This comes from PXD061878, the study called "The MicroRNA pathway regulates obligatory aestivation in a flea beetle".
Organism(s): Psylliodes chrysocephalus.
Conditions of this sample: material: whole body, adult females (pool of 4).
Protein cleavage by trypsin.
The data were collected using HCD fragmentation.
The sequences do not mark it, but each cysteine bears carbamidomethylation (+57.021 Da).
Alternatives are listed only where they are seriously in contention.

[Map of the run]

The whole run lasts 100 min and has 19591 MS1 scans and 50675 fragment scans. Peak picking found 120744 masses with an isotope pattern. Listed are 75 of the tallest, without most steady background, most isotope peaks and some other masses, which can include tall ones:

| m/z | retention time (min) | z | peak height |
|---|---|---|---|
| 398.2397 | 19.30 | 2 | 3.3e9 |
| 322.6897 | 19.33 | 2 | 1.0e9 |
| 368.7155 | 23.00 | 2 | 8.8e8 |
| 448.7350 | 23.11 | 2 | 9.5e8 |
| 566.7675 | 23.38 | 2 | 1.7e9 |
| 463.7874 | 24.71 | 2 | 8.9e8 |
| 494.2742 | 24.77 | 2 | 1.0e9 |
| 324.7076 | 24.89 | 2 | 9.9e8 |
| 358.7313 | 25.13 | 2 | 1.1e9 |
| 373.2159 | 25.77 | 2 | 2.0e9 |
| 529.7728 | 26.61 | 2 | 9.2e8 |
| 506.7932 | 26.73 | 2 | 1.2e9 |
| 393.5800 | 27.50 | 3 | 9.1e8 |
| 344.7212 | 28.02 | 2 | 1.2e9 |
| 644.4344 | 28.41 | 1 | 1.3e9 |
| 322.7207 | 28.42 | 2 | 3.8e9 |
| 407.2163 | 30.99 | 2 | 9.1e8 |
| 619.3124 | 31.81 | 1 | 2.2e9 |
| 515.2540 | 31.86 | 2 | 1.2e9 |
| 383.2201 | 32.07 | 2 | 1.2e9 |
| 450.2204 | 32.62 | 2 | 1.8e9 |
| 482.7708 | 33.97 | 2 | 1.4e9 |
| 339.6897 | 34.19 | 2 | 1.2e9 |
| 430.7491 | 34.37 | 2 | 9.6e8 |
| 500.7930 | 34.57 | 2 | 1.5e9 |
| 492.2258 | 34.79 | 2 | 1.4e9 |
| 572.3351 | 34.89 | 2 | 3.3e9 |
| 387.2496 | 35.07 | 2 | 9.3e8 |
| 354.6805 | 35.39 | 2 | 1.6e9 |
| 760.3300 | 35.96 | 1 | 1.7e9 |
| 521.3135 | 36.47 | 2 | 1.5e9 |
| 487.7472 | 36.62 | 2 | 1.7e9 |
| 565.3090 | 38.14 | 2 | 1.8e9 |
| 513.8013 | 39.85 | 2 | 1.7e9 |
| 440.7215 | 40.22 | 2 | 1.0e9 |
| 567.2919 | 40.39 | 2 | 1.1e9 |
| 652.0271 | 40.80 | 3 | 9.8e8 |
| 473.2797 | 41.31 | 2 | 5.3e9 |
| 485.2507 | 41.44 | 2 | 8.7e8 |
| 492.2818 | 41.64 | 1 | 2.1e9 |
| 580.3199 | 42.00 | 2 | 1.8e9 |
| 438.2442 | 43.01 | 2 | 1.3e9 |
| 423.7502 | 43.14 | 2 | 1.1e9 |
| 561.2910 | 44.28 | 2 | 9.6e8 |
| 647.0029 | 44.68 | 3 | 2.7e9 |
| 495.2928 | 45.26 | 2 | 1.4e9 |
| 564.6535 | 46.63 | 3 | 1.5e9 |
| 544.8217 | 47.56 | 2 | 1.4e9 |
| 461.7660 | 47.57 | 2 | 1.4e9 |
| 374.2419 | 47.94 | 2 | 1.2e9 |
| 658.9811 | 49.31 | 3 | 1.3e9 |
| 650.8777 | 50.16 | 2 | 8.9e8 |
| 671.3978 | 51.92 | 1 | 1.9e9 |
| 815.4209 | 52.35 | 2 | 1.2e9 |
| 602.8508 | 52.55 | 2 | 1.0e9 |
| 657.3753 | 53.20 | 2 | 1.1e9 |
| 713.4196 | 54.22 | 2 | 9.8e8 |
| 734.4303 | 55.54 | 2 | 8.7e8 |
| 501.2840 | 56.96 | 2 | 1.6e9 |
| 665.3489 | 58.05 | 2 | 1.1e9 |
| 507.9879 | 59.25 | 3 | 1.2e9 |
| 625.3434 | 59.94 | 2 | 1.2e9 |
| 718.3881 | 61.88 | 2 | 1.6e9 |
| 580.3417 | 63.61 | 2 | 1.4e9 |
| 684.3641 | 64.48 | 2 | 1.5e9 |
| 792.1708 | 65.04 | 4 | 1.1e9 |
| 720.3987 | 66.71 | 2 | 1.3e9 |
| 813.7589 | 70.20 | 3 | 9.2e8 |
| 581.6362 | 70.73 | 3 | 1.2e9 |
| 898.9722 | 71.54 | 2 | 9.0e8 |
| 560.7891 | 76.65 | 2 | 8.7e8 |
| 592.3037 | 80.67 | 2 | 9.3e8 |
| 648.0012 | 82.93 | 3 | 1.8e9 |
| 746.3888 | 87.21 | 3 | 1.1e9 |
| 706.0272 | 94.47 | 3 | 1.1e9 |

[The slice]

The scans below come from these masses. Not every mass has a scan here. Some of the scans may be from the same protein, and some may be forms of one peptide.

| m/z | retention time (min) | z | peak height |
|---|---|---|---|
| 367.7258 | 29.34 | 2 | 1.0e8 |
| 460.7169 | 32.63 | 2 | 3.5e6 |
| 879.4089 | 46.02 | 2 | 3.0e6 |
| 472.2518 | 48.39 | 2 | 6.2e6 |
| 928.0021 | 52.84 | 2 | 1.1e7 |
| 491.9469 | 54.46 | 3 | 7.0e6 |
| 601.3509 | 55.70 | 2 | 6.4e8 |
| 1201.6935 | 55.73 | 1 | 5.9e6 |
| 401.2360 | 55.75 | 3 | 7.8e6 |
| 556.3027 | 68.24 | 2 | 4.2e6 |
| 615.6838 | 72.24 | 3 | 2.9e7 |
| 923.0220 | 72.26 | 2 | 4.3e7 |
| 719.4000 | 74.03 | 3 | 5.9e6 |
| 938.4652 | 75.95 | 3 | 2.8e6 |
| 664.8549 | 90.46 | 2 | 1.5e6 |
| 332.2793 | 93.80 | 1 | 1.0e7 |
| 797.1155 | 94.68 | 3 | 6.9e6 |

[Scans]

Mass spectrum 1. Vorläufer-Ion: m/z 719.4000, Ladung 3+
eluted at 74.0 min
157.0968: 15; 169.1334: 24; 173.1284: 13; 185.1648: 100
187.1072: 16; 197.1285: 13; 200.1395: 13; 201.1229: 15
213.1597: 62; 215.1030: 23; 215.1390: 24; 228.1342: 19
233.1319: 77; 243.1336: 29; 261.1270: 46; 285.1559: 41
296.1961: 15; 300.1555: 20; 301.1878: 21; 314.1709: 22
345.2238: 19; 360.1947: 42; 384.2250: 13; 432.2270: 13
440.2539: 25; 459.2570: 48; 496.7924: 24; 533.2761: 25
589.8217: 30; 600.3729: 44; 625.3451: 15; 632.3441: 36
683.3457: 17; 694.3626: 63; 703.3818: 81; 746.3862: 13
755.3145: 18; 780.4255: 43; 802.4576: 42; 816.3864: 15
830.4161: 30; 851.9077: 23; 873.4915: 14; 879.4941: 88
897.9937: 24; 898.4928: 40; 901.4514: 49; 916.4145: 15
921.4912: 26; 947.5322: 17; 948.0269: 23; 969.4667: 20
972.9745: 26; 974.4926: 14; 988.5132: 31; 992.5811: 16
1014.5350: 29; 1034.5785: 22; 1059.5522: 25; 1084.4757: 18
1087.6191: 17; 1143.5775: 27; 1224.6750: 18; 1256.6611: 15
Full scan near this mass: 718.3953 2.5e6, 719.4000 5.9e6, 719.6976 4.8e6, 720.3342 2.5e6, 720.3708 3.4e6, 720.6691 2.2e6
Candidates, best first: {"M[+15.9949]LVTAADVIHSWTIPSLGVK with an M+2 precursor": "tentative, 60%"}
Protein: Cytochrome c oxidase subunit 2 (cox2, A0A3G1GS59), if the peptide is right
Peak identities:
157.0968: 15 [?]; 169.1334: 24 [?]; 173.1284: 13 [?]; 185.1648: 100 [?]
187.1072: 16 [?]; 197.1285: 13 [b2-CH4SO+]; 200.1395: 13 [?]; 201.1229: 15 [?]
213.1597: 62 [?]; 215.1030: 23 [?]; 215.1390: 24 [?]; 228.1342: 19 [?]
233.1319: 77 [a2+]; 243.1336: 29 [?]; 261.1270: 46 [b2+]; 285.1559: 41 [?]
296.1961: 15 [b3-CH4SO+]; 300.1555: 20 [?]; 301.1878: 21 [?]; 314.1709: 22 [?]
345.2238: 19 [?]; 360.1947: 42 [b3+]; 384.2250: 13 [?]; 432.2270: 13 [?]
440.2539: 25 [?]; 459.2570: 48 [?]; 496.7924: 24 [?]; 533.2761: 25 [?]
589.8217: 30 [?]; 600.3729: 44 [y6+]; 625.3451: 15 [?]; 632.3441: 36 [?]
683.3457: 17 [?]; 694.3626: 63 [?]; 703.3818: 81 [?]; 746.3862: 13 [?]
755.3145: 18 [?]; 780.4255: 43 [?]; 802.4576: 42 [?]; 816.3864: 15 [?]
830.4161: 30 [?]; 851.9077: 23 [?]; 873.4915: 14 [?]; 879.4941: 88 [?]
897.9937: 24 [y17++]; 898.4928: 40 [y17++ 13C]; 901.4514: 49 [?]; 916.4145: 15 [?]
921.4912: 26 [?]; 947.5322: 17 [y18++]; 948.0269: 23 [y18++ 13C]; 969.4667: 20 [?]
972.9745: 26 [?]; 974.4926: 14 [?]; 988.5132: 31 [?]; 992.5811: 16 [?]
1014.5350: 29 [?]; 1034.5785: 22 [?]; 1059.5522: 25 [?]; 1084.4757: 18 [?]
1087.6191: 17 [y10+]; 1143.5775: 27 [?]; 1224.6750: 18 [y11+]; 1256.6611: 15 [?]

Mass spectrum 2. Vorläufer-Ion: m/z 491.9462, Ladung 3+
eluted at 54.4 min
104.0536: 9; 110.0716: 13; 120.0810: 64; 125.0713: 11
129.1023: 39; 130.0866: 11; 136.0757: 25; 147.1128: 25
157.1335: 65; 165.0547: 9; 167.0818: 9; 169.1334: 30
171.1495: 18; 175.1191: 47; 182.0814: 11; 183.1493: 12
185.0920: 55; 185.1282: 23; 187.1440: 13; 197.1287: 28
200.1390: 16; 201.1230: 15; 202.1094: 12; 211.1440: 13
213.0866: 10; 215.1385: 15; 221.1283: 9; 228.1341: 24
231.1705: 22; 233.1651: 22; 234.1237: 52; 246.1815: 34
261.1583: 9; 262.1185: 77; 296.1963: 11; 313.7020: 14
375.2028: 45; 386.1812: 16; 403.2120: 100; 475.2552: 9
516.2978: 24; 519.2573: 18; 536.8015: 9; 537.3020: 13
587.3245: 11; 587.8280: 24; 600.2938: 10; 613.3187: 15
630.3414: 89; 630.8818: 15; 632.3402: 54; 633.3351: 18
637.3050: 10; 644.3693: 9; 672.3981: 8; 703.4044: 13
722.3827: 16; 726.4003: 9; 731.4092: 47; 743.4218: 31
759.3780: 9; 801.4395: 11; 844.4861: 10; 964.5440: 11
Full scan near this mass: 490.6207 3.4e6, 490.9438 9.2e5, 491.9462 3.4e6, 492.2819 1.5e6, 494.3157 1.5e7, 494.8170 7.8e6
Candidates, best first: {"KQFDLVINLPMR": "firm, 99%"}
Protein: Multifunctional protein CAD (PSYICH_LOCUS15365, A0A9P0GNE8)
Peak identities:
104.0536: 9 [immonium M]; 110.0716: 13 [?]; 120.0810: 64 [b2-H2O++]; 125.0713: 11 [?]
129.1023: 39 [?]; 130.0866: 11 [?]; 136.0757: 25 [?]; 147.1128: 25 [?]
157.1335: 65 [?]; 165.0547: 9 [?]; 167.0818: 9 [?]; 169.1334: 30 [?]
171.1495: 18 [?]; 175.1191: 47 [y1+]; 182.0814: 11 [?]; 183.1493: 12 [?]
185.0920: 55 [?]; 185.1282: 23 [?]; 187.1440: 13 [?]; 197.1287: 28 [?]
200.1390: 16 [?]; 201.1230: 15 [?]; 202.1094: 12 [y3++]; 211.1440: 13 [?]
213.0866: 10 [?]; 215.1385: 15 [?]; 221.1283: 9 [?]; 228.1341: 24 [?]
231.1705: 22 [?]; 233.1651: 22 [?]; 234.1237: 52 [?]; 246.1815: 34 [?]
261.1583: 9 [?]; 262.1185: 77 [?]; 296.1963: 11 [?]; 313.7020: 14 [?]
375.2028: 45 [?]; 386.1812: 16 [y3-NH3+]; 403.2120: 100 [y3+]; 475.2552: 9 [int FDLV]
516.2978: 24 [y4+]; 519.2573: 18 [b4+]; 536.8015: 9 [?]; 537.3020: 13 [?]
587.3245: 11 [?]; 587.8280: 24 [?]; 600.2938: 10 [?]; 613.3187: 15 [y5-NH3+]
630.3414: 89 [y5+]; 630.8818: 15 [?]; 632.3402: 54 [b5+]; 633.3351: 18 [?]
637.3050: 10 [?]; 644.3693: 9 [?]; 672.3981: 8 [?]; 703.4044: 13 [?]
722.3827: 16 [?]; 726.4003: 9 [y6-NH3+]; 731.4092: 47 [b6+]; 743.4218: 31 [y6+]
759.3780: 9 [?]; 801.4395: 11 [?]; 844.4861: 10 [b7+]; 964.5440: 11 [?]

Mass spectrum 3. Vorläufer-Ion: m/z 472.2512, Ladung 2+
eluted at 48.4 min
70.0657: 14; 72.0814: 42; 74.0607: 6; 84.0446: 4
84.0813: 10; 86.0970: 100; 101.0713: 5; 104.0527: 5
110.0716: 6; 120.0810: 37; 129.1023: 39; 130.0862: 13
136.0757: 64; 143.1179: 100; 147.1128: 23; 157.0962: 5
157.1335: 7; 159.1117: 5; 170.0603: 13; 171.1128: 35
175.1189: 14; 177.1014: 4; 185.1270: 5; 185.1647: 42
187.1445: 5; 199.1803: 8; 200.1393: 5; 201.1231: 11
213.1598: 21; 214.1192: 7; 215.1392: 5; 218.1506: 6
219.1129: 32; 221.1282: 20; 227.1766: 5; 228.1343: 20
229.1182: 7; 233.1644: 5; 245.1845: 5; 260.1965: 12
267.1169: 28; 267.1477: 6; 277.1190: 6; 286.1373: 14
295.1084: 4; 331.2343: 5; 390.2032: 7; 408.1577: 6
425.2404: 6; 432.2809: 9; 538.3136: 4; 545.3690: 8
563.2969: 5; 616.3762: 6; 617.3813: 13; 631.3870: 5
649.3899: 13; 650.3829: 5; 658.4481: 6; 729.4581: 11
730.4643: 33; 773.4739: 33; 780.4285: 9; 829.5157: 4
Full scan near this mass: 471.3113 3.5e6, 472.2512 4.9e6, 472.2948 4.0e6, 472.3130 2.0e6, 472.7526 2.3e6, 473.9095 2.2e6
Candidates, best first: {"YMEFILK": "good, 95%"}
Protein: Maestro heat-like repeat-containing protein family member 1 (PSYICH_LOCUS10837, A0A9P0D491)
Peak identities:
70.0657: 14 [?]; 72.0814: 42 [?]; 74.0607: 6 [?]; 84.0446: 4 [immonium E-H2O]
84.0813: 10 [immonium K-NH3]; 86.0970: 100 [immonium L/I]; 101.0713: 5 [?]; 104.0527: 5 [immonium M]
110.0716: 6 [?]; 120.0810: 37 [immonium F]; 129.1023: 39 [y1-H2O+]; 130.0862: 13 [y1-NH3+]
136.0757: 64 [immonium Y]; 143.1179: 100 [?]; 147.1128: 23 [y1+]; 157.0962: 5 [?]
157.1335: 7 [?]; 159.1117: 5 [?]; 170.0603: 13 [?]; 171.1128: 35 [?]
175.1189: 14 [?]; 177.1014: 4 [?]; 185.1270: 5 [?]; 185.1647: 42 [?]
187.1445: 5 [?]; 199.1803: 8 [?]; 200.1393: 5 [?]; 201.1231: 11 [?]
213.1598: 21 [?]; 214.1192: 7 [?]; 215.1392: 5 [?]; 218.1506: 6 [?]
219.1129: 32 [?]; 221.1282: 20 [?]; 227.1766: 5 [?]; 228.1343: 20 [?]
229.1182: 7 [?]; 233.1644: 5 [?]; 245.1845: 5 [?]; 260.1965: 12 [y2+]
267.1169: 28 [a2+]; 267.1477: 6 [?]; 277.1190: 6 [?]; 286.1373: 14 [?]
295.1084: 4 [b2+]; 331.2343: 5 [?]; 390.2032: 7 [int EFI]; 408.1577: 6 [int MEF]
425.2404: 6 [?]; 432.2809: 9 [?]; 538.3136: 4 [?]; 545.3690: 8 [?]
563.2969: 5 [?]; 616.3762: 6 [?]; 617.3813: 13 [?]; 631.3870: 5 [y5-H2O+]
649.3899: 13 [y5+]; 650.3829: 5 [?]; 658.4481: 6 [?]; 729.4581: 11 [?]
730.4643: 33 [?]; 773.4739: 33 [?]; 780.4285: 9 [y6+]; 829.5157: 4 [?]

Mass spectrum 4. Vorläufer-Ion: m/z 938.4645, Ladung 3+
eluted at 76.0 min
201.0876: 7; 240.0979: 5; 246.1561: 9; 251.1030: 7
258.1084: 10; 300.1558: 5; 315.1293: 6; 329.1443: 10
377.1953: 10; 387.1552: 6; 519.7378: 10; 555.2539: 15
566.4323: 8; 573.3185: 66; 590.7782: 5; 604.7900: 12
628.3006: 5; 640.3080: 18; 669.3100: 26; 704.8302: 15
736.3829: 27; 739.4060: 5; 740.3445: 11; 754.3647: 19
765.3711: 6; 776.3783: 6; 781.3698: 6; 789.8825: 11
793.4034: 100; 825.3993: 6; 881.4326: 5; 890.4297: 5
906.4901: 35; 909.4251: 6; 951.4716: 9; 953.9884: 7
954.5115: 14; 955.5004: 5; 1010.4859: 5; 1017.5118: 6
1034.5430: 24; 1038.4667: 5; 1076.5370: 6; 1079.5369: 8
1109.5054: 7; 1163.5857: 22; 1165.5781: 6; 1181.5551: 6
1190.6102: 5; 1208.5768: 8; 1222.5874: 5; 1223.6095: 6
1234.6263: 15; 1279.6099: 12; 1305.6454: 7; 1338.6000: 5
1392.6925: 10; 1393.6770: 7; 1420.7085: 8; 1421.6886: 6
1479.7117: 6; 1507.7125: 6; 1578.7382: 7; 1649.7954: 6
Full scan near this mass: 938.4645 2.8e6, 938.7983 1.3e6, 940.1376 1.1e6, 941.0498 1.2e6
Candidates, best first: {"VAPSMAAHSVQEALDAAEQLGYPVMAR with an M+1 precursor": "firm, 99%"}
Protein: Multifunctional protein CAD (PSYICH_LOCUS15365, A0A9P0GNE8)
Peak identities:
201.0876: 7 [int EA]; 240.0979: 5 [int QE-H2O]; 246.1561: 9 [y2+]; 251.1030: 7 [?]
258.1084: 10 [int QE]; 300.1558: 5 [int ALD]; 315.1293: 6 [?]; 329.1443: 10 [int QEA]
377.1953: 10 [y3+]; 387.1552: 6 [?]; 519.7378: 10 [?]; 555.2539: 15 [?]
566.4323: 8 [?]; 573.3185: 66 [y5+]; 590.7782: 5 [?]; 604.7900: 12 [b12++]
628.3006: 5 [?]; 640.3080: 18 [b13++]; 669.3100: 26 [?]; 704.8302: 15 [?]
736.3829: 27 [y6+]; 739.4060: 5 [?]; 740.3445: 11 [?]; 754.3647: 19 [b15++]
765.3711: 6 [b8+]; 776.3783: 6 [y7-NH3+]; 781.3698: 6 [b16-NH3++]; 789.8825: 11 [b16++]
793.4034: 100 [y7+]; 825.3993: 6 [b17++]; 881.4326: 5 [y25+++]; 890.4297: 5 [?]
906.4901: 35 [y8+]; 909.4251: 6 [?]; 951.4716: 9 [b10+]; 953.9884: 7 [?]
954.5115: 14 [?]; 955.5004: 5 [?]; 1010.4859: 5 [b20++]; 1017.5118: 6 [y9-NH3+]
1034.5430: 24 [y9+]; 1038.4667: 5 [?]; 1076.5370: 6 [?]; 1079.5369: 8 [b11+]
1109.5054: 7 [?]; 1163.5857: 22 [y10+]; 1165.5781: 6 [?]; 1181.5551: 6 [?]
1190.6102: 5 [?]; 1208.5768: 8 [b12+]; 1222.5874: 5 [?]; 1223.6095: 6 [?]
1234.6263: 15 [y11+]; 1279.6099: 12 [b13+]; 1305.6454: 7 [?]; 1338.6000: 5 [?]
1392.6925: 10 [b14+]; 1393.6770: 7 [?]; 1420.7085: 8 [?]; 1421.6886: 6 [?]
1479.7117: 6 [?]; 1507.7125: 6 [b15+]; 1578.7382: 7 [?]; 1649.7954: 6 [b17+]

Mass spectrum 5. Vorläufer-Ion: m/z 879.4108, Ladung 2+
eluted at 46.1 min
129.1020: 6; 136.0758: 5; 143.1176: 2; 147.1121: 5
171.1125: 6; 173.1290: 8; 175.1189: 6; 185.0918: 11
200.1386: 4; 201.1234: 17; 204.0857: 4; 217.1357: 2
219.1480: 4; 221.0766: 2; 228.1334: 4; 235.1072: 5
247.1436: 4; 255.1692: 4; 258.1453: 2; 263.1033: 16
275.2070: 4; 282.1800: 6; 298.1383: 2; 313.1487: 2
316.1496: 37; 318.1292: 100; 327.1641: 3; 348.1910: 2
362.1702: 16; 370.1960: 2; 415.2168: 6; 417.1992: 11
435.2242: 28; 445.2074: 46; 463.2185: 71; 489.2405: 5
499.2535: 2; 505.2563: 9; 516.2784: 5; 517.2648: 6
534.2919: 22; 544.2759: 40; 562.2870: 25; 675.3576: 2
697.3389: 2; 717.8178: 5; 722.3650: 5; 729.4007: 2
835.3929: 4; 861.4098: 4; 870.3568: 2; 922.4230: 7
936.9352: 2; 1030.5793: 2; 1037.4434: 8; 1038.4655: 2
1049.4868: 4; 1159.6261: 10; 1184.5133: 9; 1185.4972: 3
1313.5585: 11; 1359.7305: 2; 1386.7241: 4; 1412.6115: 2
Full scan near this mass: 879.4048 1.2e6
Candidates, best first: {"IGSSVEFDSCAVGCLR with an M+1 precursor": "good, 90%"}
Protein: Multifunctional protein CAD (PSYICH_LOCUS15365, A0A9P0GNE8)
Peak identities:
129.1020: 6 [?]; 136.0758: 5 [?]; 143.1176: 2 [a2+]; 147.1121: 5 [?]
171.1125: 6 [b2+]; 173.1290: 8 [?]; 175.1189: 6 [y1+]; 185.0918: 11 [?]
200.1386: 4 [?]; 201.1234: 17 [?]; 204.0857: 4 [?]; 217.1357: 2 [?]
219.1480: 4 [?]; 221.0766: 2 [?]; 228.1334: 4 [?]; 235.1072: 5 [?]
247.1436: 4 [?]; 255.1692: 4 [?]; 258.1453: 2 [b3+]; 263.1033: 16 [?]
275.2070: 4 [?]; 282.1800: 6 [?]; 298.1383: 2 [?]; 313.1487: 2 [?]
316.1496: 37 [?]; 318.1292: 100 [?]; 327.1641: 3 [b4-H2O+]; 348.1910: 2 [?]
362.1702: 16 [?]; 370.1960: 2 [?]; 415.2168: 6 [?]; 417.1992: 11 [?]
435.2242: 28 [?]; 445.2074: 46 [?]; 463.2185: 71 [?]; 489.2405: 5 [?]
499.2535: 2 [?]; 505.2563: 9 [y4+]; 516.2784: 5 [?]; 517.2648: 6 [?]
534.2919: 22 [?]; 544.2759: 40 [?]; 562.2870: 25 [?]; 675.3576: 2 [y6+]
697.3389: 2 [?]; 717.8178: 5 [?]; 722.3650: 5 [?]; 729.4007: 2 [?]
835.3929: 4 [b8+]; 861.4098: 4 [?]; 870.3568: 2 [?]; 922.4230: 7 [b9+]
936.9352: 2 [?]; 1030.5793: 2 [?]; 1037.4434: 8 [y9+]; 1038.4655: 2 [?]
1049.4868: 4 [?]; 1159.6261: 10 [?]; 1184.5133: 9 [y10+]; 1185.4972: 3 [?]
1313.5585: 11 [y11+]; 1359.7305: 2 [?]; 1386.7241: 4 [?]; 1412.6115: 2 [y12+]

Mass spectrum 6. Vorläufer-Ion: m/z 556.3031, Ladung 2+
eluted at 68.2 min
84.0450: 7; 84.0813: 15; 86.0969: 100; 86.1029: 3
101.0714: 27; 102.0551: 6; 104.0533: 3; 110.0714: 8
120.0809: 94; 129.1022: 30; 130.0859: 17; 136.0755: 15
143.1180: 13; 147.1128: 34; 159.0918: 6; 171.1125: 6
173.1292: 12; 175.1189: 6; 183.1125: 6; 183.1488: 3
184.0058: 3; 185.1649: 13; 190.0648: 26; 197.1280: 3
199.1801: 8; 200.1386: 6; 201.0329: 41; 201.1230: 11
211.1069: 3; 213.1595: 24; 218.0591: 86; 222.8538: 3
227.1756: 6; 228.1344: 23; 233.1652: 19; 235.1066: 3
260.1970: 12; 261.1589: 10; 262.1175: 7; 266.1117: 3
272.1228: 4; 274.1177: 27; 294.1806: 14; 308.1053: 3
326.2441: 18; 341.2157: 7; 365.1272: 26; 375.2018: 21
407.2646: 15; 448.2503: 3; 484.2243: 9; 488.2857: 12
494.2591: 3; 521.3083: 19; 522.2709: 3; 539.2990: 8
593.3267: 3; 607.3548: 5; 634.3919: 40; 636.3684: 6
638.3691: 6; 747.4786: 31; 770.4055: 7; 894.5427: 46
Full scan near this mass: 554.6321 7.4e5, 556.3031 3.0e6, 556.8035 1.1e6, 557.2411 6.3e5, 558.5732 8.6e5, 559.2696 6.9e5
Candidates, best first: {"GCFILNFLK": "firm, 99%"}
Protein: Maestro heat-like repeat-containing protein family member 1 (PSYICH_LOCUS10837, A0A9P0D491)
Peak identities:
84.0450: 7 [?]; 84.0813: 15 [immonium K-NH3]; 86.0969: 100 [immonium L/I]; 86.1029: 3 [?]
101.0714: 27 [?]; 102.0551: 6 [?]; 104.0533: 3 [?]; 110.0714: 8 [?]
120.0809: 94 [immonium F]; 129.1022: 30 [y1-H2O+]; 130.0859: 17 [y1-NH3+]; 136.0755: 15 [?]
143.1180: 13 [?]; 147.1128: 34 [y1+]; 159.0918: 6 [?]; 171.1125: 6 [?]
173.1292: 12 [?]; 175.1189: 6 [?]; 183.1125: 6 [?]; 183.1488: 3 [?]
184.0058: 3 [?]; 185.1649: 13 [?]; 190.0648: 26 [a2+]; 197.1280: 3 [?]
199.1801: 8 [int IL-CO]; 200.1386: 6 [int LN-CO]; 201.0329: 41 [?]; 201.1230: 11 [?]
211.1069: 3 [?]; 213.1595: 24 [?]; 218.0591: 86 [b2+]; 222.8538: 3 [?]
227.1756: 6 [int IL]; 228.1344: 23 [int LN]; 233.1652: 19 [?]; 235.1066: 3 [?]
260.1970: 12 [y2+]; 261.1589: 10 [y4++]; 262.1175: 7 [int NF]; 266.1117: 3 [?]
272.1228: 4 [?]; 274.1177: 27 [?]; 294.1806: 14 [?]; 308.1053: 3 [int CF]
326.2441: 18 [?]; 341.2157: 7 [int ILN]; 365.1272: 26 [b3+]; 375.2018: 21 [int LNF]
407.2646: 15 [y3+]; 448.2503: 3 [?]; 484.2243: 9 [?]; 488.2857: 12 [int FILN]
494.2591: 3 [?]; 521.3083: 19 [y4+]; 522.2709: 3 [?]; 539.2990: 8 [?]
593.3267: 3 [?]; 607.3548: 5 [?]; 634.3919: 40 [y5+]; 636.3684: 6 [?]
638.3691: 6 [?]; 747.4786: 31 [y6+]; 770.4055: 7 [?]; 894.5427: 46 [y7+]

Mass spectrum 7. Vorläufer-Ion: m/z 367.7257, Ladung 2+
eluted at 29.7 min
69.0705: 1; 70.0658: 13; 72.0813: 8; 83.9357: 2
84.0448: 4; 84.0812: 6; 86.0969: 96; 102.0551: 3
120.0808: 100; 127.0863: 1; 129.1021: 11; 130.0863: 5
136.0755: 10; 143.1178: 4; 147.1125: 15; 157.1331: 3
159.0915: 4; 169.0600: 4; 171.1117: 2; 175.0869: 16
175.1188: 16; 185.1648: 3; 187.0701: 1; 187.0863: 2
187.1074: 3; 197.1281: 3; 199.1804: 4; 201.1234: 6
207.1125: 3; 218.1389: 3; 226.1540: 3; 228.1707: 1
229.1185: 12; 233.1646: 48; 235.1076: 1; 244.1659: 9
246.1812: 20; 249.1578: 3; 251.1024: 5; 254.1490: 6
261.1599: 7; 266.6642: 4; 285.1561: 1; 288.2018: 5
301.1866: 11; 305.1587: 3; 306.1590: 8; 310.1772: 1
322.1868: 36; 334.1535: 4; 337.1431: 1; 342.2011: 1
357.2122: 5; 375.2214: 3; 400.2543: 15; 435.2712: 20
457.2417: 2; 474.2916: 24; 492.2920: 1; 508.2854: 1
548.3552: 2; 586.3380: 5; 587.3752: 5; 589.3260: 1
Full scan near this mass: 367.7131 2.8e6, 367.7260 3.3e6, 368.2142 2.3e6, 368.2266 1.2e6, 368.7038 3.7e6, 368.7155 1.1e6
Candidates, best first: unidentified

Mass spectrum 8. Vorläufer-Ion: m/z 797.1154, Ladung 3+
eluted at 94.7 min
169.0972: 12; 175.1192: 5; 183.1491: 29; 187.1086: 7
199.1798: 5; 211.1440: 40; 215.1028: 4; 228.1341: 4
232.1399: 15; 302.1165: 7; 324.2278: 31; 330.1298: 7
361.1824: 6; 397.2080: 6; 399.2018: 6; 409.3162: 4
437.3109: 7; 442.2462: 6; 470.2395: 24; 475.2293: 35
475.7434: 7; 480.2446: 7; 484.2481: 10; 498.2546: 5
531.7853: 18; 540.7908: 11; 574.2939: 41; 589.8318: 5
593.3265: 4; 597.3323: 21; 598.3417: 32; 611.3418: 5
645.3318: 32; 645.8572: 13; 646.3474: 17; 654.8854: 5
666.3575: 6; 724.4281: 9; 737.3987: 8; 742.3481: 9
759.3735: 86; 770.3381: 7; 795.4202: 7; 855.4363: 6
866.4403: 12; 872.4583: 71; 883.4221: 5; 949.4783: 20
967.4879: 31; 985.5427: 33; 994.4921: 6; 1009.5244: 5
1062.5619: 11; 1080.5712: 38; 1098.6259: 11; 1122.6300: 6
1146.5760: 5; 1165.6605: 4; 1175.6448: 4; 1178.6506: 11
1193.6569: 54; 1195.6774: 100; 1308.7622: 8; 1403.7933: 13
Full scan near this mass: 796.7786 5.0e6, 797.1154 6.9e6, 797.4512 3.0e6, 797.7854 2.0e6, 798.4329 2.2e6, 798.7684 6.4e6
Candidates, best first: {"APPGFPGLETILPLLLNAVNEGR with an M+1 precursor": "firm, 98%"}
Protein: Multifunctional protein CAD (PSYICH_LOCUS15365, A0A9P0GNE8)
Peak identities:
169.0972: 12 [b2+]; 175.1192: 5 [y1+]; 183.1491: 29 [int LP-CO]; 187.1086: 7 [?]
199.1798: 5 [?]; 211.1440: 40 [int LP]; 215.1028: 4 [?]; 228.1341: 4 [int LN]
232.1399: 15 [y2+]; 302.1165: 7 [?]; 324.2278: 31 [int ILP]; 330.1298: 7 [?]
361.1824: 6 [y3+]; 397.2080: 6 [int PGLE]; 399.2018: 6 [int PPGF]; 409.3162: 4 [?]
437.3109: 7 [int ILPL]; 442.2462: 6 [a5+]; 470.2395: 24 [b5+]; 475.2293: 35 [y4+]
475.7434: 7 [?]; 480.2446: 7 [?]; 484.2481: 10 [?]; 498.2546: 5 [int PGLET]
531.7853: 18 [?]; 540.7908: 11 [?]; 574.2939: 41 [y5+]; 589.8318: 5 [y11-NH3++]
593.3265: 4 [?]; 597.3323: 21 [?]; 598.3417: 32 [y11++]; 611.3418: 5 [int PGLETI]
645.3318: 32 [y6+]; 645.8572: 13 [?]; 646.3474: 17 [?]; 654.8854: 5 [y12++]
666.3575: 6 [?]; 724.4281: 9 [?]; 737.3987: 8 [b8+]; 742.3481: 9 [y7-NH3+]
759.3735: 86 [y7+]; 770.3381: 7 [?]; 795.4202: 7 [?]; 855.4363: 6 [y8-NH3+]
866.4403: 12 [b9+]; 872.4583: 71 [y8+]; 883.4221: 5 [?]; 949.4783: 20 [b10-H2O+]
967.4879: 31 [b10+]; 985.5427: 33 [y9+]; 994.4921: 6 [?]; 1009.5244: 5 [?]
1062.5619: 11 [b11-H2O+]; 1080.5712: 38 [b11+]; 1098.6259: 11 [y10+]; 1122.6300: 6 [?]
1146.5760: 5 [?]; 1165.6605: 4 [a12+]; 1175.6448: 4 [b12-H2O+]; 1178.6506: 11 [y11-NH3+]
1193.6569: 54 [b12+]; 1195.6774: 100 [y11+]; 1308.7622: 8 [y12+]; 1403.7933: 13 [b14+]

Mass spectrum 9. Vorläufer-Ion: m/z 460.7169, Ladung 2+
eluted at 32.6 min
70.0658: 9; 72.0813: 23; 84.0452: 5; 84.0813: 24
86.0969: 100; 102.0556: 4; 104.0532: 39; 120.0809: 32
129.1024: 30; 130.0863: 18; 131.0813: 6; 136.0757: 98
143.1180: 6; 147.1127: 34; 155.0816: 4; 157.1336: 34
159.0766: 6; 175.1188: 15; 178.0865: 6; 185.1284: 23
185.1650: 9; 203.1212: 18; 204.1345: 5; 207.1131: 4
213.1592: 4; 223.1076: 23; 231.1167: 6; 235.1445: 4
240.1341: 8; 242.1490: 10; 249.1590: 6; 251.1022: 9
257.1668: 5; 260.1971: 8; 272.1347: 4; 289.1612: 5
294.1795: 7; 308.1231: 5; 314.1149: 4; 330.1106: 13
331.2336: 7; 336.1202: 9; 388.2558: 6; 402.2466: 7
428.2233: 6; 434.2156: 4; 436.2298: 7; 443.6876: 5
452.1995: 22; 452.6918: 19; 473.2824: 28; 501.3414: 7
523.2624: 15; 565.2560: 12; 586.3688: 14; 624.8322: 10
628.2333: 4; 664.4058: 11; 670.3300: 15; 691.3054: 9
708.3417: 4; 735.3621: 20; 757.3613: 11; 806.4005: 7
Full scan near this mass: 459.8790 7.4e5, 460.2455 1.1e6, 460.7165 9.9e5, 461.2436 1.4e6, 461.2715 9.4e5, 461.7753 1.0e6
Candidates, best first: {"YSFSFNR": "firm, 99%"}
Protein: Maestro heat-like repeat-containing protein family member 1 (PSYICH_LOCUS10837, A0A9P0D491)
Peak identities:
70.0658: 9 [?]; 72.0813: 23 [?]; 84.0452: 5 [?]; 84.0813: 24 [?]
86.0969: 100 [?]; 102.0556: 4 [?]; 104.0532: 39 [?]; 120.0809: 32 [immonium F]
129.1024: 30 [?]; 130.0863: 18 [?]; 131.0813: 6 [?]; 136.0757: 98 [immonium Y]
143.1180: 6 [?]; 147.1127: 34 [?]; 155.0816: 4 [?]; 157.1336: 34 [?]
159.0766: 6 [?]; 175.1188: 15 [y1+]; 178.0865: 6 [?]; 185.1284: 23 [?]
185.1650: 9 [?]; 203.1212: 18 [?]; 204.1345: 5 [?]; 207.1131: 4 [?]
213.1592: 4 [?]; 223.1076: 23 [a2+]; 231.1167: 6 [?]; 235.1445: 4 [?]
240.1341: 8 [?]; 242.1490: 10 [?]; 249.1590: 6 [?]; 251.1022: 9 [b2+]
257.1668: 5 [?]; 260.1971: 8 [?]; 272.1347: 4 [y2-NH3+]; 289.1612: 5 [y2+]
294.1795: 7 [?]; 308.1231: 5 [?]; 314.1149: 4 [?]; 330.1106: 13 [?]
331.2336: 7 [?]; 336.1202: 9 [?]; 388.2558: 6 [?]; 402.2466: 7 [?]
428.2233: 6 [?]; 434.2156: 4 [?]; 436.2298: 7 [y3+]; 443.6876: 5 [?]
452.1995: 22 [prec-NH3++]; 452.6918: 19 [?]; 473.2824: 28 [?]; 501.3414: 7 [?]
523.2624: 15 [y4+]; 565.2560: 12 [?]; 586.3688: 14 [?]; 624.8322: 10 [?]
628.2333: 4 [?]; 664.4058: 11 [?]; 670.3300: 15 [y5+]; 691.3054: 9 [?]
708.3417: 4 [?]; 735.3621: 20 [?]; 757.3613: 11 [y6+]; 806.4005: 7 [?]
Another precursor seems to contribute: LAGLMQMR [z=2] - b2+ = 185.1284; b3+ = 242.1490; y3+ = 434.2156; y4+ = 565.2560; y6+ = 735.3621; y7+ = 806.4005

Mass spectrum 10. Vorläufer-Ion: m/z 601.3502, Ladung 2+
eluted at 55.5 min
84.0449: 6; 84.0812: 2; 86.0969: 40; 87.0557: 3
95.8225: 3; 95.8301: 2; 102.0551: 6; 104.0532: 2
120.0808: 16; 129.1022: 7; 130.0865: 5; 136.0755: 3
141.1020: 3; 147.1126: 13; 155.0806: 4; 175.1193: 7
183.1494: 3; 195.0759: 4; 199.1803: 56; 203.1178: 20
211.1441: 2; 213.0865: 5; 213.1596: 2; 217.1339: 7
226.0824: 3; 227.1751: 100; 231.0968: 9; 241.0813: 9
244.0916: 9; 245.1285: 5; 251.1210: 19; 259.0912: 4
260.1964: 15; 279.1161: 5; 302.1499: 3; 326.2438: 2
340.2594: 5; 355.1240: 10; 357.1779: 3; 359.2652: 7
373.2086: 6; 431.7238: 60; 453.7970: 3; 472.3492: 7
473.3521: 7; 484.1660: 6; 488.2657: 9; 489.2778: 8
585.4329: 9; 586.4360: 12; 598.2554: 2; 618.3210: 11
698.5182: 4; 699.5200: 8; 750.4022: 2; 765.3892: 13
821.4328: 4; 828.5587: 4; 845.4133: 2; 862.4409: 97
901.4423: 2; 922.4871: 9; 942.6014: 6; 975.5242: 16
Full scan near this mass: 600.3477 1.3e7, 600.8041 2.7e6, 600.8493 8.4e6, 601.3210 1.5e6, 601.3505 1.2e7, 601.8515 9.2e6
Candidates, best first: {"IIIPFESNIR": "firm, 99%"}
Protein: Cytochrome c oxidase subunit 2 (cox2, A0A3G1GS59)
Peak identities:
84.0449: 6 [immonium E-H2O]; 84.0812: 2 [?]; 86.0969: 40 [immonium L/I]; 87.0557: 3 [immonium N]
95.8225: 3 [?]; 95.8301: 2 [?]; 102.0551: 6 [immonium E]; 104.0532: 2 [?]
120.0808: 16 [immonium F]; 129.1022: 7 [?]; 130.0865: 5 [?]; 136.0755: 3 [?]
141.1020: 3 [?]; 147.1126: 13 [?]; 155.0806: 4 [?]; 175.1193: 7 [y1+]
183.1494: 3 [int IP-CO]; 195.0759: 4 [?]; 199.1803: 56 [a2+]; 203.1178: 20 [?]
211.1441: 2 [int IP]; 213.0865: 5 [?]; 213.1596: 2 [?]; 217.1339: 7 [int PF-CO]
226.0824: 3 [?]; 227.1751: 100 [b2+]; 231.0968: 9 [?]; 241.0813: 9 [?]
244.0916: 9 [?]; 245.1285: 5 [int PF]; 251.1210: 19 [?]; 259.0912: 4 [?]
260.1964: 15 [?]; 279.1161: 5 [?]; 302.1499: 3 [?]; 326.2438: 2 [?]
340.2594: 5 [b3+]; 355.1240: 10 [?]; 357.1779: 3 [?]; 359.2652: 7 [?]
373.2086: 6 [?]; 431.7238: 60 [y7++]; 453.7970: 3 [?]; 472.3492: 7 [?]
473.3521: 7 [?]; 484.1660: 6 [?]; 488.2657: 9 [y8++]; 489.2778: 8 [y4+]
585.4329: 9 [?]; 586.4360: 12 [?]; 598.2554: 2 [?]; 618.3210: 11 [y5+]
698.5182: 4 [?]; 699.5200: 8 [?]; 750.4022: 2 [?]; 765.3892: 13 [y6+]
821.4328: 4 [?]; 828.5587: 4 [?]; 845.4133: 2 [y7-NH3+]; 862.4409: 97 [y7+]
901.4423: 2 [?]; 922.4871: 9 [?]; 942.6014: 6 [?]; 975.5242: 16 [y8+]

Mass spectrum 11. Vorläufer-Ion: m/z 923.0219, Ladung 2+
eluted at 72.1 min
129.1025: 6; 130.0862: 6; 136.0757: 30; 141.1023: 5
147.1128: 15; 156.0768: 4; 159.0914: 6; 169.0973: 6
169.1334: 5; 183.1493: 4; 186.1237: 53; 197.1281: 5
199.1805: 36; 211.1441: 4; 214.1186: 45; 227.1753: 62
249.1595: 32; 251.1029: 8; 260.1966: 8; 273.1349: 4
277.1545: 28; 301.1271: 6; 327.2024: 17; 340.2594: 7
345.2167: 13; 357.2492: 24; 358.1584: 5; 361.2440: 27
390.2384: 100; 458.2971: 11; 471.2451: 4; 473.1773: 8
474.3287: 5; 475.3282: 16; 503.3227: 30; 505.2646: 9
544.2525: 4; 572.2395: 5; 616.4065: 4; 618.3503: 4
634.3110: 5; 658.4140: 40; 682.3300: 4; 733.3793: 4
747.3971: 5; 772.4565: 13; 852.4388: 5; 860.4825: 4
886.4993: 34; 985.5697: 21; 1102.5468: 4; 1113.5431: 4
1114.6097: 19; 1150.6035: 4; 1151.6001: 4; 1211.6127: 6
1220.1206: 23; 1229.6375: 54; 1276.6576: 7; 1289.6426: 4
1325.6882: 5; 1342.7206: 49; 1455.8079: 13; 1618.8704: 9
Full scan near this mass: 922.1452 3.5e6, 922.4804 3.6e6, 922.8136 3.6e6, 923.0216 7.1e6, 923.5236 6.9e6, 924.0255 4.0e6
Candidates, best first: {"LIYILDEVNNPSITIK": "firm, 99%"}
Protein: Cytochrome c oxidase subunit 2 (cox2, A0A3G1GS59)
Peak identities:
129.1025: 6 [y1-H2O+]; 130.0862: 6 [y1-NH3+]; 136.0757: 30 [immonium Y]; 141.1023: 5 [?]
147.1128: 15 [y1+]; 156.0768: 4 [?]; 159.0914: 6 [?]; 169.0973: 6 [?]
169.1334: 5 [?]; 183.1493: 4 [?]; 186.1237: 53 [?]; 197.1281: 5 [?]
199.1805: 36 [a2+]; 211.1441: 4 [?]; 214.1186: 45 [?]; 227.1753: 62 [b2+]
249.1595: 32 [int IY-CO]; 251.1029: 8 [?]; 260.1966: 8 [y2+]; 273.1349: 4 [?]
277.1545: 28 [int IY]; 301.1271: 6 [?]; 327.2024: 17 [?]; 340.2594: 7 [?]
345.2167: 13 [?]; 357.2492: 24 [?]; 358.1584: 5 [int LDE]; 361.2440: 27 [y3+]
390.2384: 100 [b3+]; 458.2971: 11 [?]; 471.2451: 4 [int ILDE]; 473.1773: 8 [?]
474.3287: 5 [y4+]; 475.3282: 16 [a4+]; 503.3227: 30 [b4+]; 505.2646: 9 [int YILD]
544.2525: 4 [?]; 572.2395: 5 [?]; 616.4065: 4 [b5+]; 618.3503: 4 [?]
634.3110: 5 [?]; 658.4140: 40 [y6+]; 682.3300: 4 [?]; 733.3793: 4 [?]
747.3971: 5 [?]; 772.4565: 13 [y7+]; 852.4388: 5 [?]; 860.4825: 4 [b7+]
886.4993: 34 [y8+]; 985.5697: 21 [y9+]; 1102.5468: 4 [?]; 1113.5431: 4 [?]
1114.6097: 19 [y10+]; 1150.6035: 4 [?]; 1151.6001: 4 [?]; 1211.6127: 6 [?]
1220.1206: 23 [?]; 1229.6375: 54 [y11+]; 1276.6576: 7 [?]; 1289.6426: 4 [?]
1325.6882: 5 [y12-NH3+]; 1342.7206: 49 [y12+]; 1455.8079: 13 [y13+]; 1618.8704: 9 [y14+]
Another precursor seems to contribute: NVLPVQGYHGIQGLWDTQNWTPLK [z=3] - b2+ = 214.1186; b3+ = 327.2024; y3+ = 357.2492; y4+ = 458.2971; y9+ = 1102.5468

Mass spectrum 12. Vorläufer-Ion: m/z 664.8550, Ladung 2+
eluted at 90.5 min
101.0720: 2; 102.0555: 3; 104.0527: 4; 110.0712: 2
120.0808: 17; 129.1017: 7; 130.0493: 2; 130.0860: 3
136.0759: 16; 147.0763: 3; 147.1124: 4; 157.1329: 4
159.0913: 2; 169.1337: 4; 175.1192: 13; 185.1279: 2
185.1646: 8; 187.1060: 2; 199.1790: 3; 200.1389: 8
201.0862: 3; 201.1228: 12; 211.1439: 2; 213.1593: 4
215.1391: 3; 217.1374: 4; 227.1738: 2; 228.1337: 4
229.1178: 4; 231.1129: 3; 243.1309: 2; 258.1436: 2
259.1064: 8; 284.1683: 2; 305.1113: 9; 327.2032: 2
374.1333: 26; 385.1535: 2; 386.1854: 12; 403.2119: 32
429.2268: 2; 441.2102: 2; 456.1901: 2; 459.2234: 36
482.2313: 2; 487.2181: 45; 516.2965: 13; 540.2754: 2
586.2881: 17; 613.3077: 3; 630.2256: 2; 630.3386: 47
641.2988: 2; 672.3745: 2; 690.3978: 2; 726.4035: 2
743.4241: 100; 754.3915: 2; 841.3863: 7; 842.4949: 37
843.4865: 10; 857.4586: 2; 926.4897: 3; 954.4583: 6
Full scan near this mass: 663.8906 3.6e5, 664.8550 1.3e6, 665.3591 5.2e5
Relative to scan 2, this peptide measures about 145.12 Da lighter. The peaks in common include that scan's y1+, y3+, y4+, y5+ and y6+. Moved by the same mass: scan 2's b4+ to 374.1333 (b3+ here), b5+ to 487.2181 (b4+ here), b6+ to 586.2881 (b5+ here).
Candidates, best first: {"[-17.0265]-QFDLVINLPMR": "firm, 99%"}
Protein: Multifunctional protein CAD (PSYICH_LOCUS15365, A0A9P0GNE8)
Peak identities:
101.0720: 2 [immonium Q]; 102.0555: 3 [?]; 104.0527: 4 [immonium M]; 110.0712: 2 [?]
120.0808: 17 [immonium F]; 129.1017: 7 [?]; 130.0493: 2 [?]; 130.0860: 3 [?]
136.0759: 16 [?]; 147.0763: 3 [?]; 147.1124: 4 [?]; 157.1329: 4 [?]
159.0913: 2 [?]; 169.1337: 4 [?]; 175.1192: 13 [y1+]; 185.1279: 2 [?]
185.1646: 8 [int LV-CO]; 187.1060: 2 [?]; 199.1790: 3 [?]; 200.1389: 8 [int IN-CO]
201.0862: 3 [?]; 201.1228: 12 [int DL-CO]; 211.1439: 2 [int LP]; 213.1593: 4 [int LV]
215.1391: 3 [?]; 217.1374: 4 [?]; 227.1738: 2 [?]; 228.1337: 4 [int IN]
229.1178: 4 [int DL]; 231.1129: 3 [a2+]; 243.1309: 2 [?]; 258.1436: 2 [?]
259.1064: 8 [b2+]; 284.1683: 2 [?]; 305.1113: 9 [?]; 327.2032: 2 [int VIN]
374.1333: 26 [b3+]; 385.1535: 2 [?]; 386.1854: 12 [y3-NH3+]; 403.2119: 32 [y3+]
429.2268: 2 [?]; 441.2102: 2 [?]; 456.1901: 2 [?]; 459.2234: 36 [a4+]
482.2313: 2 [?]; 487.2181: 45 [b4+]; 516.2965: 13 [y4+]; 540.2754: 2 [?]
586.2881: 17 [b5+]; 613.3077: 3 [y5-NH3+]; 630.2256: 2 [?]; 630.3386: 47 [y5+]
641.2988: 2 [?]; 672.3745: 2 [?]; 690.3978: 2 [?]; 726.4035: 2 [y6-NH3+]
743.4241: 100 [y6+]; 754.3915: 2 [?]; 841.3863: 7 [?]; 842.4949: 37 [y7+]
843.4865: 10 [?]; 857.4586: 2 [?]; 926.4897: 3 [b8+]; 954.4583: 6 [?]

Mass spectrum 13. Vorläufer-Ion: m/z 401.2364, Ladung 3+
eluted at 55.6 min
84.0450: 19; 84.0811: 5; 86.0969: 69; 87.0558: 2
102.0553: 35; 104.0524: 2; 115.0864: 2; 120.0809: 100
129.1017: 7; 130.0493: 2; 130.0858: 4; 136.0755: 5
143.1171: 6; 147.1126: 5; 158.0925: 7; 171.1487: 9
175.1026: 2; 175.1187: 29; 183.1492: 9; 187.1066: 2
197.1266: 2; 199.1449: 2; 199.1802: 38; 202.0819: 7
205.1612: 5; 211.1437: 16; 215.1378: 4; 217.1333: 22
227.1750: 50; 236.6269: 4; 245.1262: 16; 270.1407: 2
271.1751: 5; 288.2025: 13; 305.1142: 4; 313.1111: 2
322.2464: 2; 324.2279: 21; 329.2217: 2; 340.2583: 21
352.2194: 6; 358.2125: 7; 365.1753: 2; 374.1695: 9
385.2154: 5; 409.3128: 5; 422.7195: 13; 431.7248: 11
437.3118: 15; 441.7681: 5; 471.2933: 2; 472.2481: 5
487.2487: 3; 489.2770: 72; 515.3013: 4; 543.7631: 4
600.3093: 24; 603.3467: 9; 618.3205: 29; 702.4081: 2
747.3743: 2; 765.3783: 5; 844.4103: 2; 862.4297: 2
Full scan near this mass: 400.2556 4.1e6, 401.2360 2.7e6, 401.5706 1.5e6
The same neutral mass as scan 10, at another charge and at about the same time. Recurring here: scan 10's b2+, b3+, y1+, y4+, y5+ and y7++.
Candidates, best first: {"IIIPFESNIR": "firm, 99%"}
Protein: Cytochrome c oxidase subunit 2 (cox2, A0A3G1GS59)
Peak identities:
84.0450: 19 [immonium E-H2O]; 84.0811: 5 [?]; 86.0969: 69 [immonium L/I]; 87.0558: 2 [immonium N]
102.0553: 35 [immonium E]; 104.0524: 2 [?]; 115.0864: 2 [?]; 120.0809: 100 [immonium F]
129.1017: 7 [?]; 130.0493: 2 [?]; 130.0858: 4 [?]; 136.0755: 5 [?]
143.1171: 6 [?]; 147.1126: 5 [?]; 158.0925: 7 [y1-NH3+]; 171.1487: 9 [?]
175.1026: 2 [?]; 175.1187: 29 [y1+]; 183.1492: 9 [int IP-CO]; 187.1066: 2 [?]
197.1266: 2 [?]; 199.1449: 2 [?]; 199.1802: 38 [a2+]; 202.0819: 7 [int SN]
205.1612: 5 [?]; 211.1437: 16 [int IP]; 215.1378: 4 [?]; 217.1333: 22 [int PF-CO]
227.1750: 50 [b2+]; 236.6269: 4 [y4-NH3++]; 245.1262: 16 [int PF]; 270.1407: 2 [?]
271.1751: 5 [y2-NH3+]; 288.2025: 13 [y2+]; 305.1142: 4 [?]; 313.1111: 2 [?]
322.2464: 2 [b3-H2O+]; 324.2279: 21 [int IIP]; 329.2217: 2 [?]; 340.2583: 21 [b3+]
352.2194: 6 [?]; 358.2125: 7 [int IPF]; 365.1753: 2 [?]; 374.1695: 9 [int PFE]
385.2154: 5 [y3-NH3+]; 409.3128: 5 [?]; 422.7195: 13 [y7-H2O++]; 431.7248: 11 [y7++]
437.3118: 15 [b4+]; 441.7681: 5 [?]; 471.2933: 2 [int IIPF]; 472.2481: 5 [y4-NH3+]
487.2487: 3 [?]; 489.2770: 72 [y4+]; 515.3013: 4 [?]; 543.7631: 4 [?]
600.3093: 24 [y5-H2O+]; 603.3467: 9 [?]; 618.3205: 29 [y5+]; 702.4081: 2 [?]
747.3743: 2 [y6-H2O+]; 765.3783: 5 [?]; 844.4103: 2 [?]; 862.4297: 2 [?]

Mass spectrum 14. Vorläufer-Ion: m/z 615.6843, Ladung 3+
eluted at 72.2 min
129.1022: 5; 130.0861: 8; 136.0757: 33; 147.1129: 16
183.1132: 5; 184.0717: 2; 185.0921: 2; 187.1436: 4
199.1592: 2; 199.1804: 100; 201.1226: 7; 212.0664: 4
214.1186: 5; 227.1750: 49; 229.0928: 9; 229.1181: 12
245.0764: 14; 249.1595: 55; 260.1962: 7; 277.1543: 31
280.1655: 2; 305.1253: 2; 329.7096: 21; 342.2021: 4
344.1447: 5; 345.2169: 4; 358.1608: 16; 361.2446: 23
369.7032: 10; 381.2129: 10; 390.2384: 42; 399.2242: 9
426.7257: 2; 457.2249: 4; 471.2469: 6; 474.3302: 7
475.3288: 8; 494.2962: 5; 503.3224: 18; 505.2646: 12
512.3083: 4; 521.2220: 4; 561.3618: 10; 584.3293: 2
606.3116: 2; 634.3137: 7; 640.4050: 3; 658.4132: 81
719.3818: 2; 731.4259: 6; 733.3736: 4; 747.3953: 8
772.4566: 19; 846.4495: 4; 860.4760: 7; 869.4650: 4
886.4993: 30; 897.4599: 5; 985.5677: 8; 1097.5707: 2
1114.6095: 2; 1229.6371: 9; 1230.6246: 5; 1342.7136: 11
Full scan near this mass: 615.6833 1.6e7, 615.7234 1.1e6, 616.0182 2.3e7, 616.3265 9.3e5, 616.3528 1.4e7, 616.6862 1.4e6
Same neutral mass as scan 11, at another charge and at about the same time. The peaks in common include scan 11's y4+, y6+, y7+, y8+, y9+, y10+, y11+ and y12+.
Candidates, best first: {"LIYILDEVNNPSITIK": "firm, 99%"}
Protein: Cytochrome c oxidase subunit 2 (cox2, A0A3G1GS59)
Peak identities:
129.1022: 5 [y1-H2O+]; 130.0861: 8 [y1-NH3+]; 136.0757: 33 [immonium Y]; 147.1129: 16 [y1+]
183.1132: 5 [int SI-H2O]; 184.0717: 2 [?]; 185.0921: 2 [int PS]; 187.1436: 4 [?]
199.1592: 2 [?]; 199.1804: 100 [a2+]; 201.1226: 7 [int SI]; 212.0664: 4 [?]
214.1186: 5 [int VN]; 227.1750: 49 [b2+]; 229.0928: 9 [int NN]; 229.1181: 12 [int LD]
245.0764: 14 [int DE]; 249.1595: 55 [int IY-CO]; 260.1962: 7 [y2+]; 277.1543: 31 [int IY]
280.1655: 2 [?]; 305.1253: 2 [?]; 329.7096: 21 [y6++]; 342.2021: 4 [int ILD]
344.1447: 5 [int DEV]; 345.2169: 4 [?]; 358.1608: 16 [int LDE]; 361.2446: 23 [y3+]
369.7032: 10 [?]; 381.2129: 10 [?]; 390.2384: 42 [b3+]; 399.2242: 9 [int PSIT]
426.7257: 2 [?]; 457.2249: 4 [?]; 471.2469: 6 [int ILDE]; 474.3302: 7 [y4+]
475.3288: 8 [a4+]; 494.2962: 5 [?]; 503.3224: 18 [b4+]; 505.2646: 12 [int YILD]
512.3083: 4 [int PSITI]; 521.2220: 4 [?]; 561.3618: 10 [y5+]; 584.3293: 2 [?]
606.3116: 2 [y11-H2O++]; 634.3137: 7 [?]; 640.4050: 3 [y6-H2O+]; 658.4132: 81 [y6+]
719.3818: 2 [?]; 731.4259: 6 [?]; 733.3736: 4 [?]; 747.3953: 8 [?]
772.4566: 19 [y7+]; 846.4495: 4 [?]; 860.4760: 7 [b7+]; 869.4650: 4 [y8-NH3+]
886.4993: 30 [y8+]; 897.4599: 5 [?]; 985.5677: 8 [y9+]; 1097.5707: 2 [?]
1114.6095: 2 [y10+]; 1229.6371: 9 [y11+]; 1230.6246: 5 [?]; 1342.7136: 11 [y12+]

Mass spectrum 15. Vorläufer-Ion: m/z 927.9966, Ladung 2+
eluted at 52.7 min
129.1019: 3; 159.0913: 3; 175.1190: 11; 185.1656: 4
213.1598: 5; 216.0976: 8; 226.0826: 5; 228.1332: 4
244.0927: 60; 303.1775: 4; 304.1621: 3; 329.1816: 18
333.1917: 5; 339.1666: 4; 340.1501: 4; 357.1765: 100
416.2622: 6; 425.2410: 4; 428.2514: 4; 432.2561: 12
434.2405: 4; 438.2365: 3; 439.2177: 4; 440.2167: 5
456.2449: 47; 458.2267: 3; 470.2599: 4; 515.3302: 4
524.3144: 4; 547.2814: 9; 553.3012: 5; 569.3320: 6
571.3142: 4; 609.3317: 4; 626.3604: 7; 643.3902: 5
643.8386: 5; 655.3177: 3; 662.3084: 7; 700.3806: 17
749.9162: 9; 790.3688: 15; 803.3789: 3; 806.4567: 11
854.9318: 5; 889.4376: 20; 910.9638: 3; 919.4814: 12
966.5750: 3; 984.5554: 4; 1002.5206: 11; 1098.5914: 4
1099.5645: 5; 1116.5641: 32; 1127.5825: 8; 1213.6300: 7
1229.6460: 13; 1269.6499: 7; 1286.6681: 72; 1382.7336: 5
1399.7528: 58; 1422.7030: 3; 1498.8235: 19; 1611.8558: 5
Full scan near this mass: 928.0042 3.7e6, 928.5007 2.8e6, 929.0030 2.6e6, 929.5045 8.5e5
Candidates, best first: {"NELVLGLNLVQDDKER": "fair, 75%"}
Peak identities:
129.1019: 3 [?]; 159.0913: 3 [?]; 175.1190: 11 [y1+]; 185.1656: 4 [int LV-CO]
213.1598: 5 [int LV]; 216.0976: 8 [a2+]; 226.0826: 5 [b2-H2O+]; 228.1332: 4 [int LN]
244.0927: 60 [b2+]; 303.1775: 4 [?]; 304.1621: 3 [y2+]; 329.1816: 18 [a3+]
333.1917: 5 [?]; 339.1666: 4 [b3-H2O+]; 340.1501: 4 [b3-NH3+]; 357.1765: 100 [b3+]
416.2622: 6 [?]; 425.2410: 4 [?]; 428.2514: 4 [a4+]; 432.2561: 12 [y3+]
434.2405: 4 [?]; 438.2365: 3 [b4-H2O+]; 439.2177: 4 [b4-NH3+]; 440.2167: 5 [?]
456.2449: 47 [b4+]; 458.2267: 3 [?]; 470.2599: 4 [?]; 515.3302: 4 [?]
524.3144: 4 [?]; 547.2814: 9 [y4+]; 553.3012: 5 [?]; 569.3320: 6 [b5+]
571.3142: 4 [?]; 609.3317: 4 [?]; 626.3604: 7 [?]; 643.3902: 5 [?]
643.8386: 5 [y11++]; 655.3177: 3 [?]; 662.3084: 7 [y5+]; 700.3806: 17 [y12++]
749.9162: 9 [y13++]; 790.3688: 15 [y6+]; 803.3789: 3 [?]; 806.4567: 11 [y14++]
854.9318: 5 [?]; 889.4376: 20 [y7+]; 910.9638: 3 [?]; 919.4814: 12 [prec-NH3++]
966.5750: 3 [?]; 984.5554: 4 [?]; 1002.5206: 11 [y8+]; 1098.5914: 4 [?]
1099.5645: 5 [?]; 1116.5641: 32 [y9+]; 1127.5825: 8 [?]; 1213.6300: 7 [?]
1229.6460: 13 [y10+]; 1269.6499: 7 [y11-NH3+]; 1286.6681: 72 [y11+]; 1382.7336: 5 [y12-NH3+]
1399.7528: 58 [y12+]; 1422.7030: 3 [?]; 1498.8235: 19 [y13+]; 1611.8558: 5 [?]

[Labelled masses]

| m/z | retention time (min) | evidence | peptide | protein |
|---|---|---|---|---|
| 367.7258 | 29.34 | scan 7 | unassigned | - |
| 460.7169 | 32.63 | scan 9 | YSFSFNR | Maestro heat-like repeat-containing protein family member 1 (A0A9P0D491) |
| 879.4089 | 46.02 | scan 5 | IGSSVEFDSCAVGCLR with an M+1 precursor | Multifunctional protein CAD (A0A9P0GNE8) |
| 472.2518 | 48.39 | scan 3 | YMEFILK | Maestro heat-like repeat-containing protein family member 1 (A0A9P0D491) |
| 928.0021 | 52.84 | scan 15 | NELVLGLNLVQDDKER (uncertain) | - |
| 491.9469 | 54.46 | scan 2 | KQFDLVINLPMR | Multifunctional protein CAD (A0A9P0GNE8) |
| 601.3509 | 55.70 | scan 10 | IIIPFESNIR | cox2 |
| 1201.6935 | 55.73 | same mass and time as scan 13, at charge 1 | IIIPFESNIR | cox2 |
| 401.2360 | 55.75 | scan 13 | IIIPFESNIR | cox2 |
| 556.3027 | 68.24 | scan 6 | GCFILNFLK | Maestro heat-like repeat-containing protein family member 1 (A0A9P0D491) |
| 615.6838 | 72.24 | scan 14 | LIYILDEVNNPSITIK | cox2 |
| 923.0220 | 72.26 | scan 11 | LIYILDEVNNPSITIK | cox2 |
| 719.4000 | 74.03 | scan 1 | M[+15.9949]LVTAADVIHSWTIPSLGVK with an M+2 precursor (uncertain) | cox2, if the peptide is right |
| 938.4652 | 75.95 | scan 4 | VAPSMAAHSVQEALDAAEQLGYPVMAR with an M+1 precursor | Multifunctional protein CAD (A0A9P0GNE8) |
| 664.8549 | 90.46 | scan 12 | [-17.0265]-QFDLVINLPMR | Multifunctional protein CAD (A0A9P0GNE8) |
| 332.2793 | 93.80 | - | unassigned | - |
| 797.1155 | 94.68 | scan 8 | APPGFPGLETILPLLLNAVNEGR with an M+1 precursor | Multifunctional protein CAD (A0A9P0GNE8) |

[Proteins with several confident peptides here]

- Scans 2, 4, 5, 8 and 12: 5 peptides of Multifunctional protein CAD (PSYICH_LOCUS15365, A0A9P0GNE8). These scans cover residues 532-558, 949-964, 1392-1403 and 1705-1727 of its 2232 residues.
- Scans 3, 6 and 9: 3 peptides of Maestro heat-like repeat-containing protein family member 1 (PSYICH_LOCUS10837, A0A9P0D491). These scans cover residues 444-450, 550-558 and 1254-1260 of its 1648 residues.
- Scans 10, 11, 13 and 14: 2 peptides of Cytochrome c oxidase subunit 2 (cox2, A0A3G1GS59). These scans cover residues 76-91 and 135-144 of its 222 residues. Scan 1 may belong here too.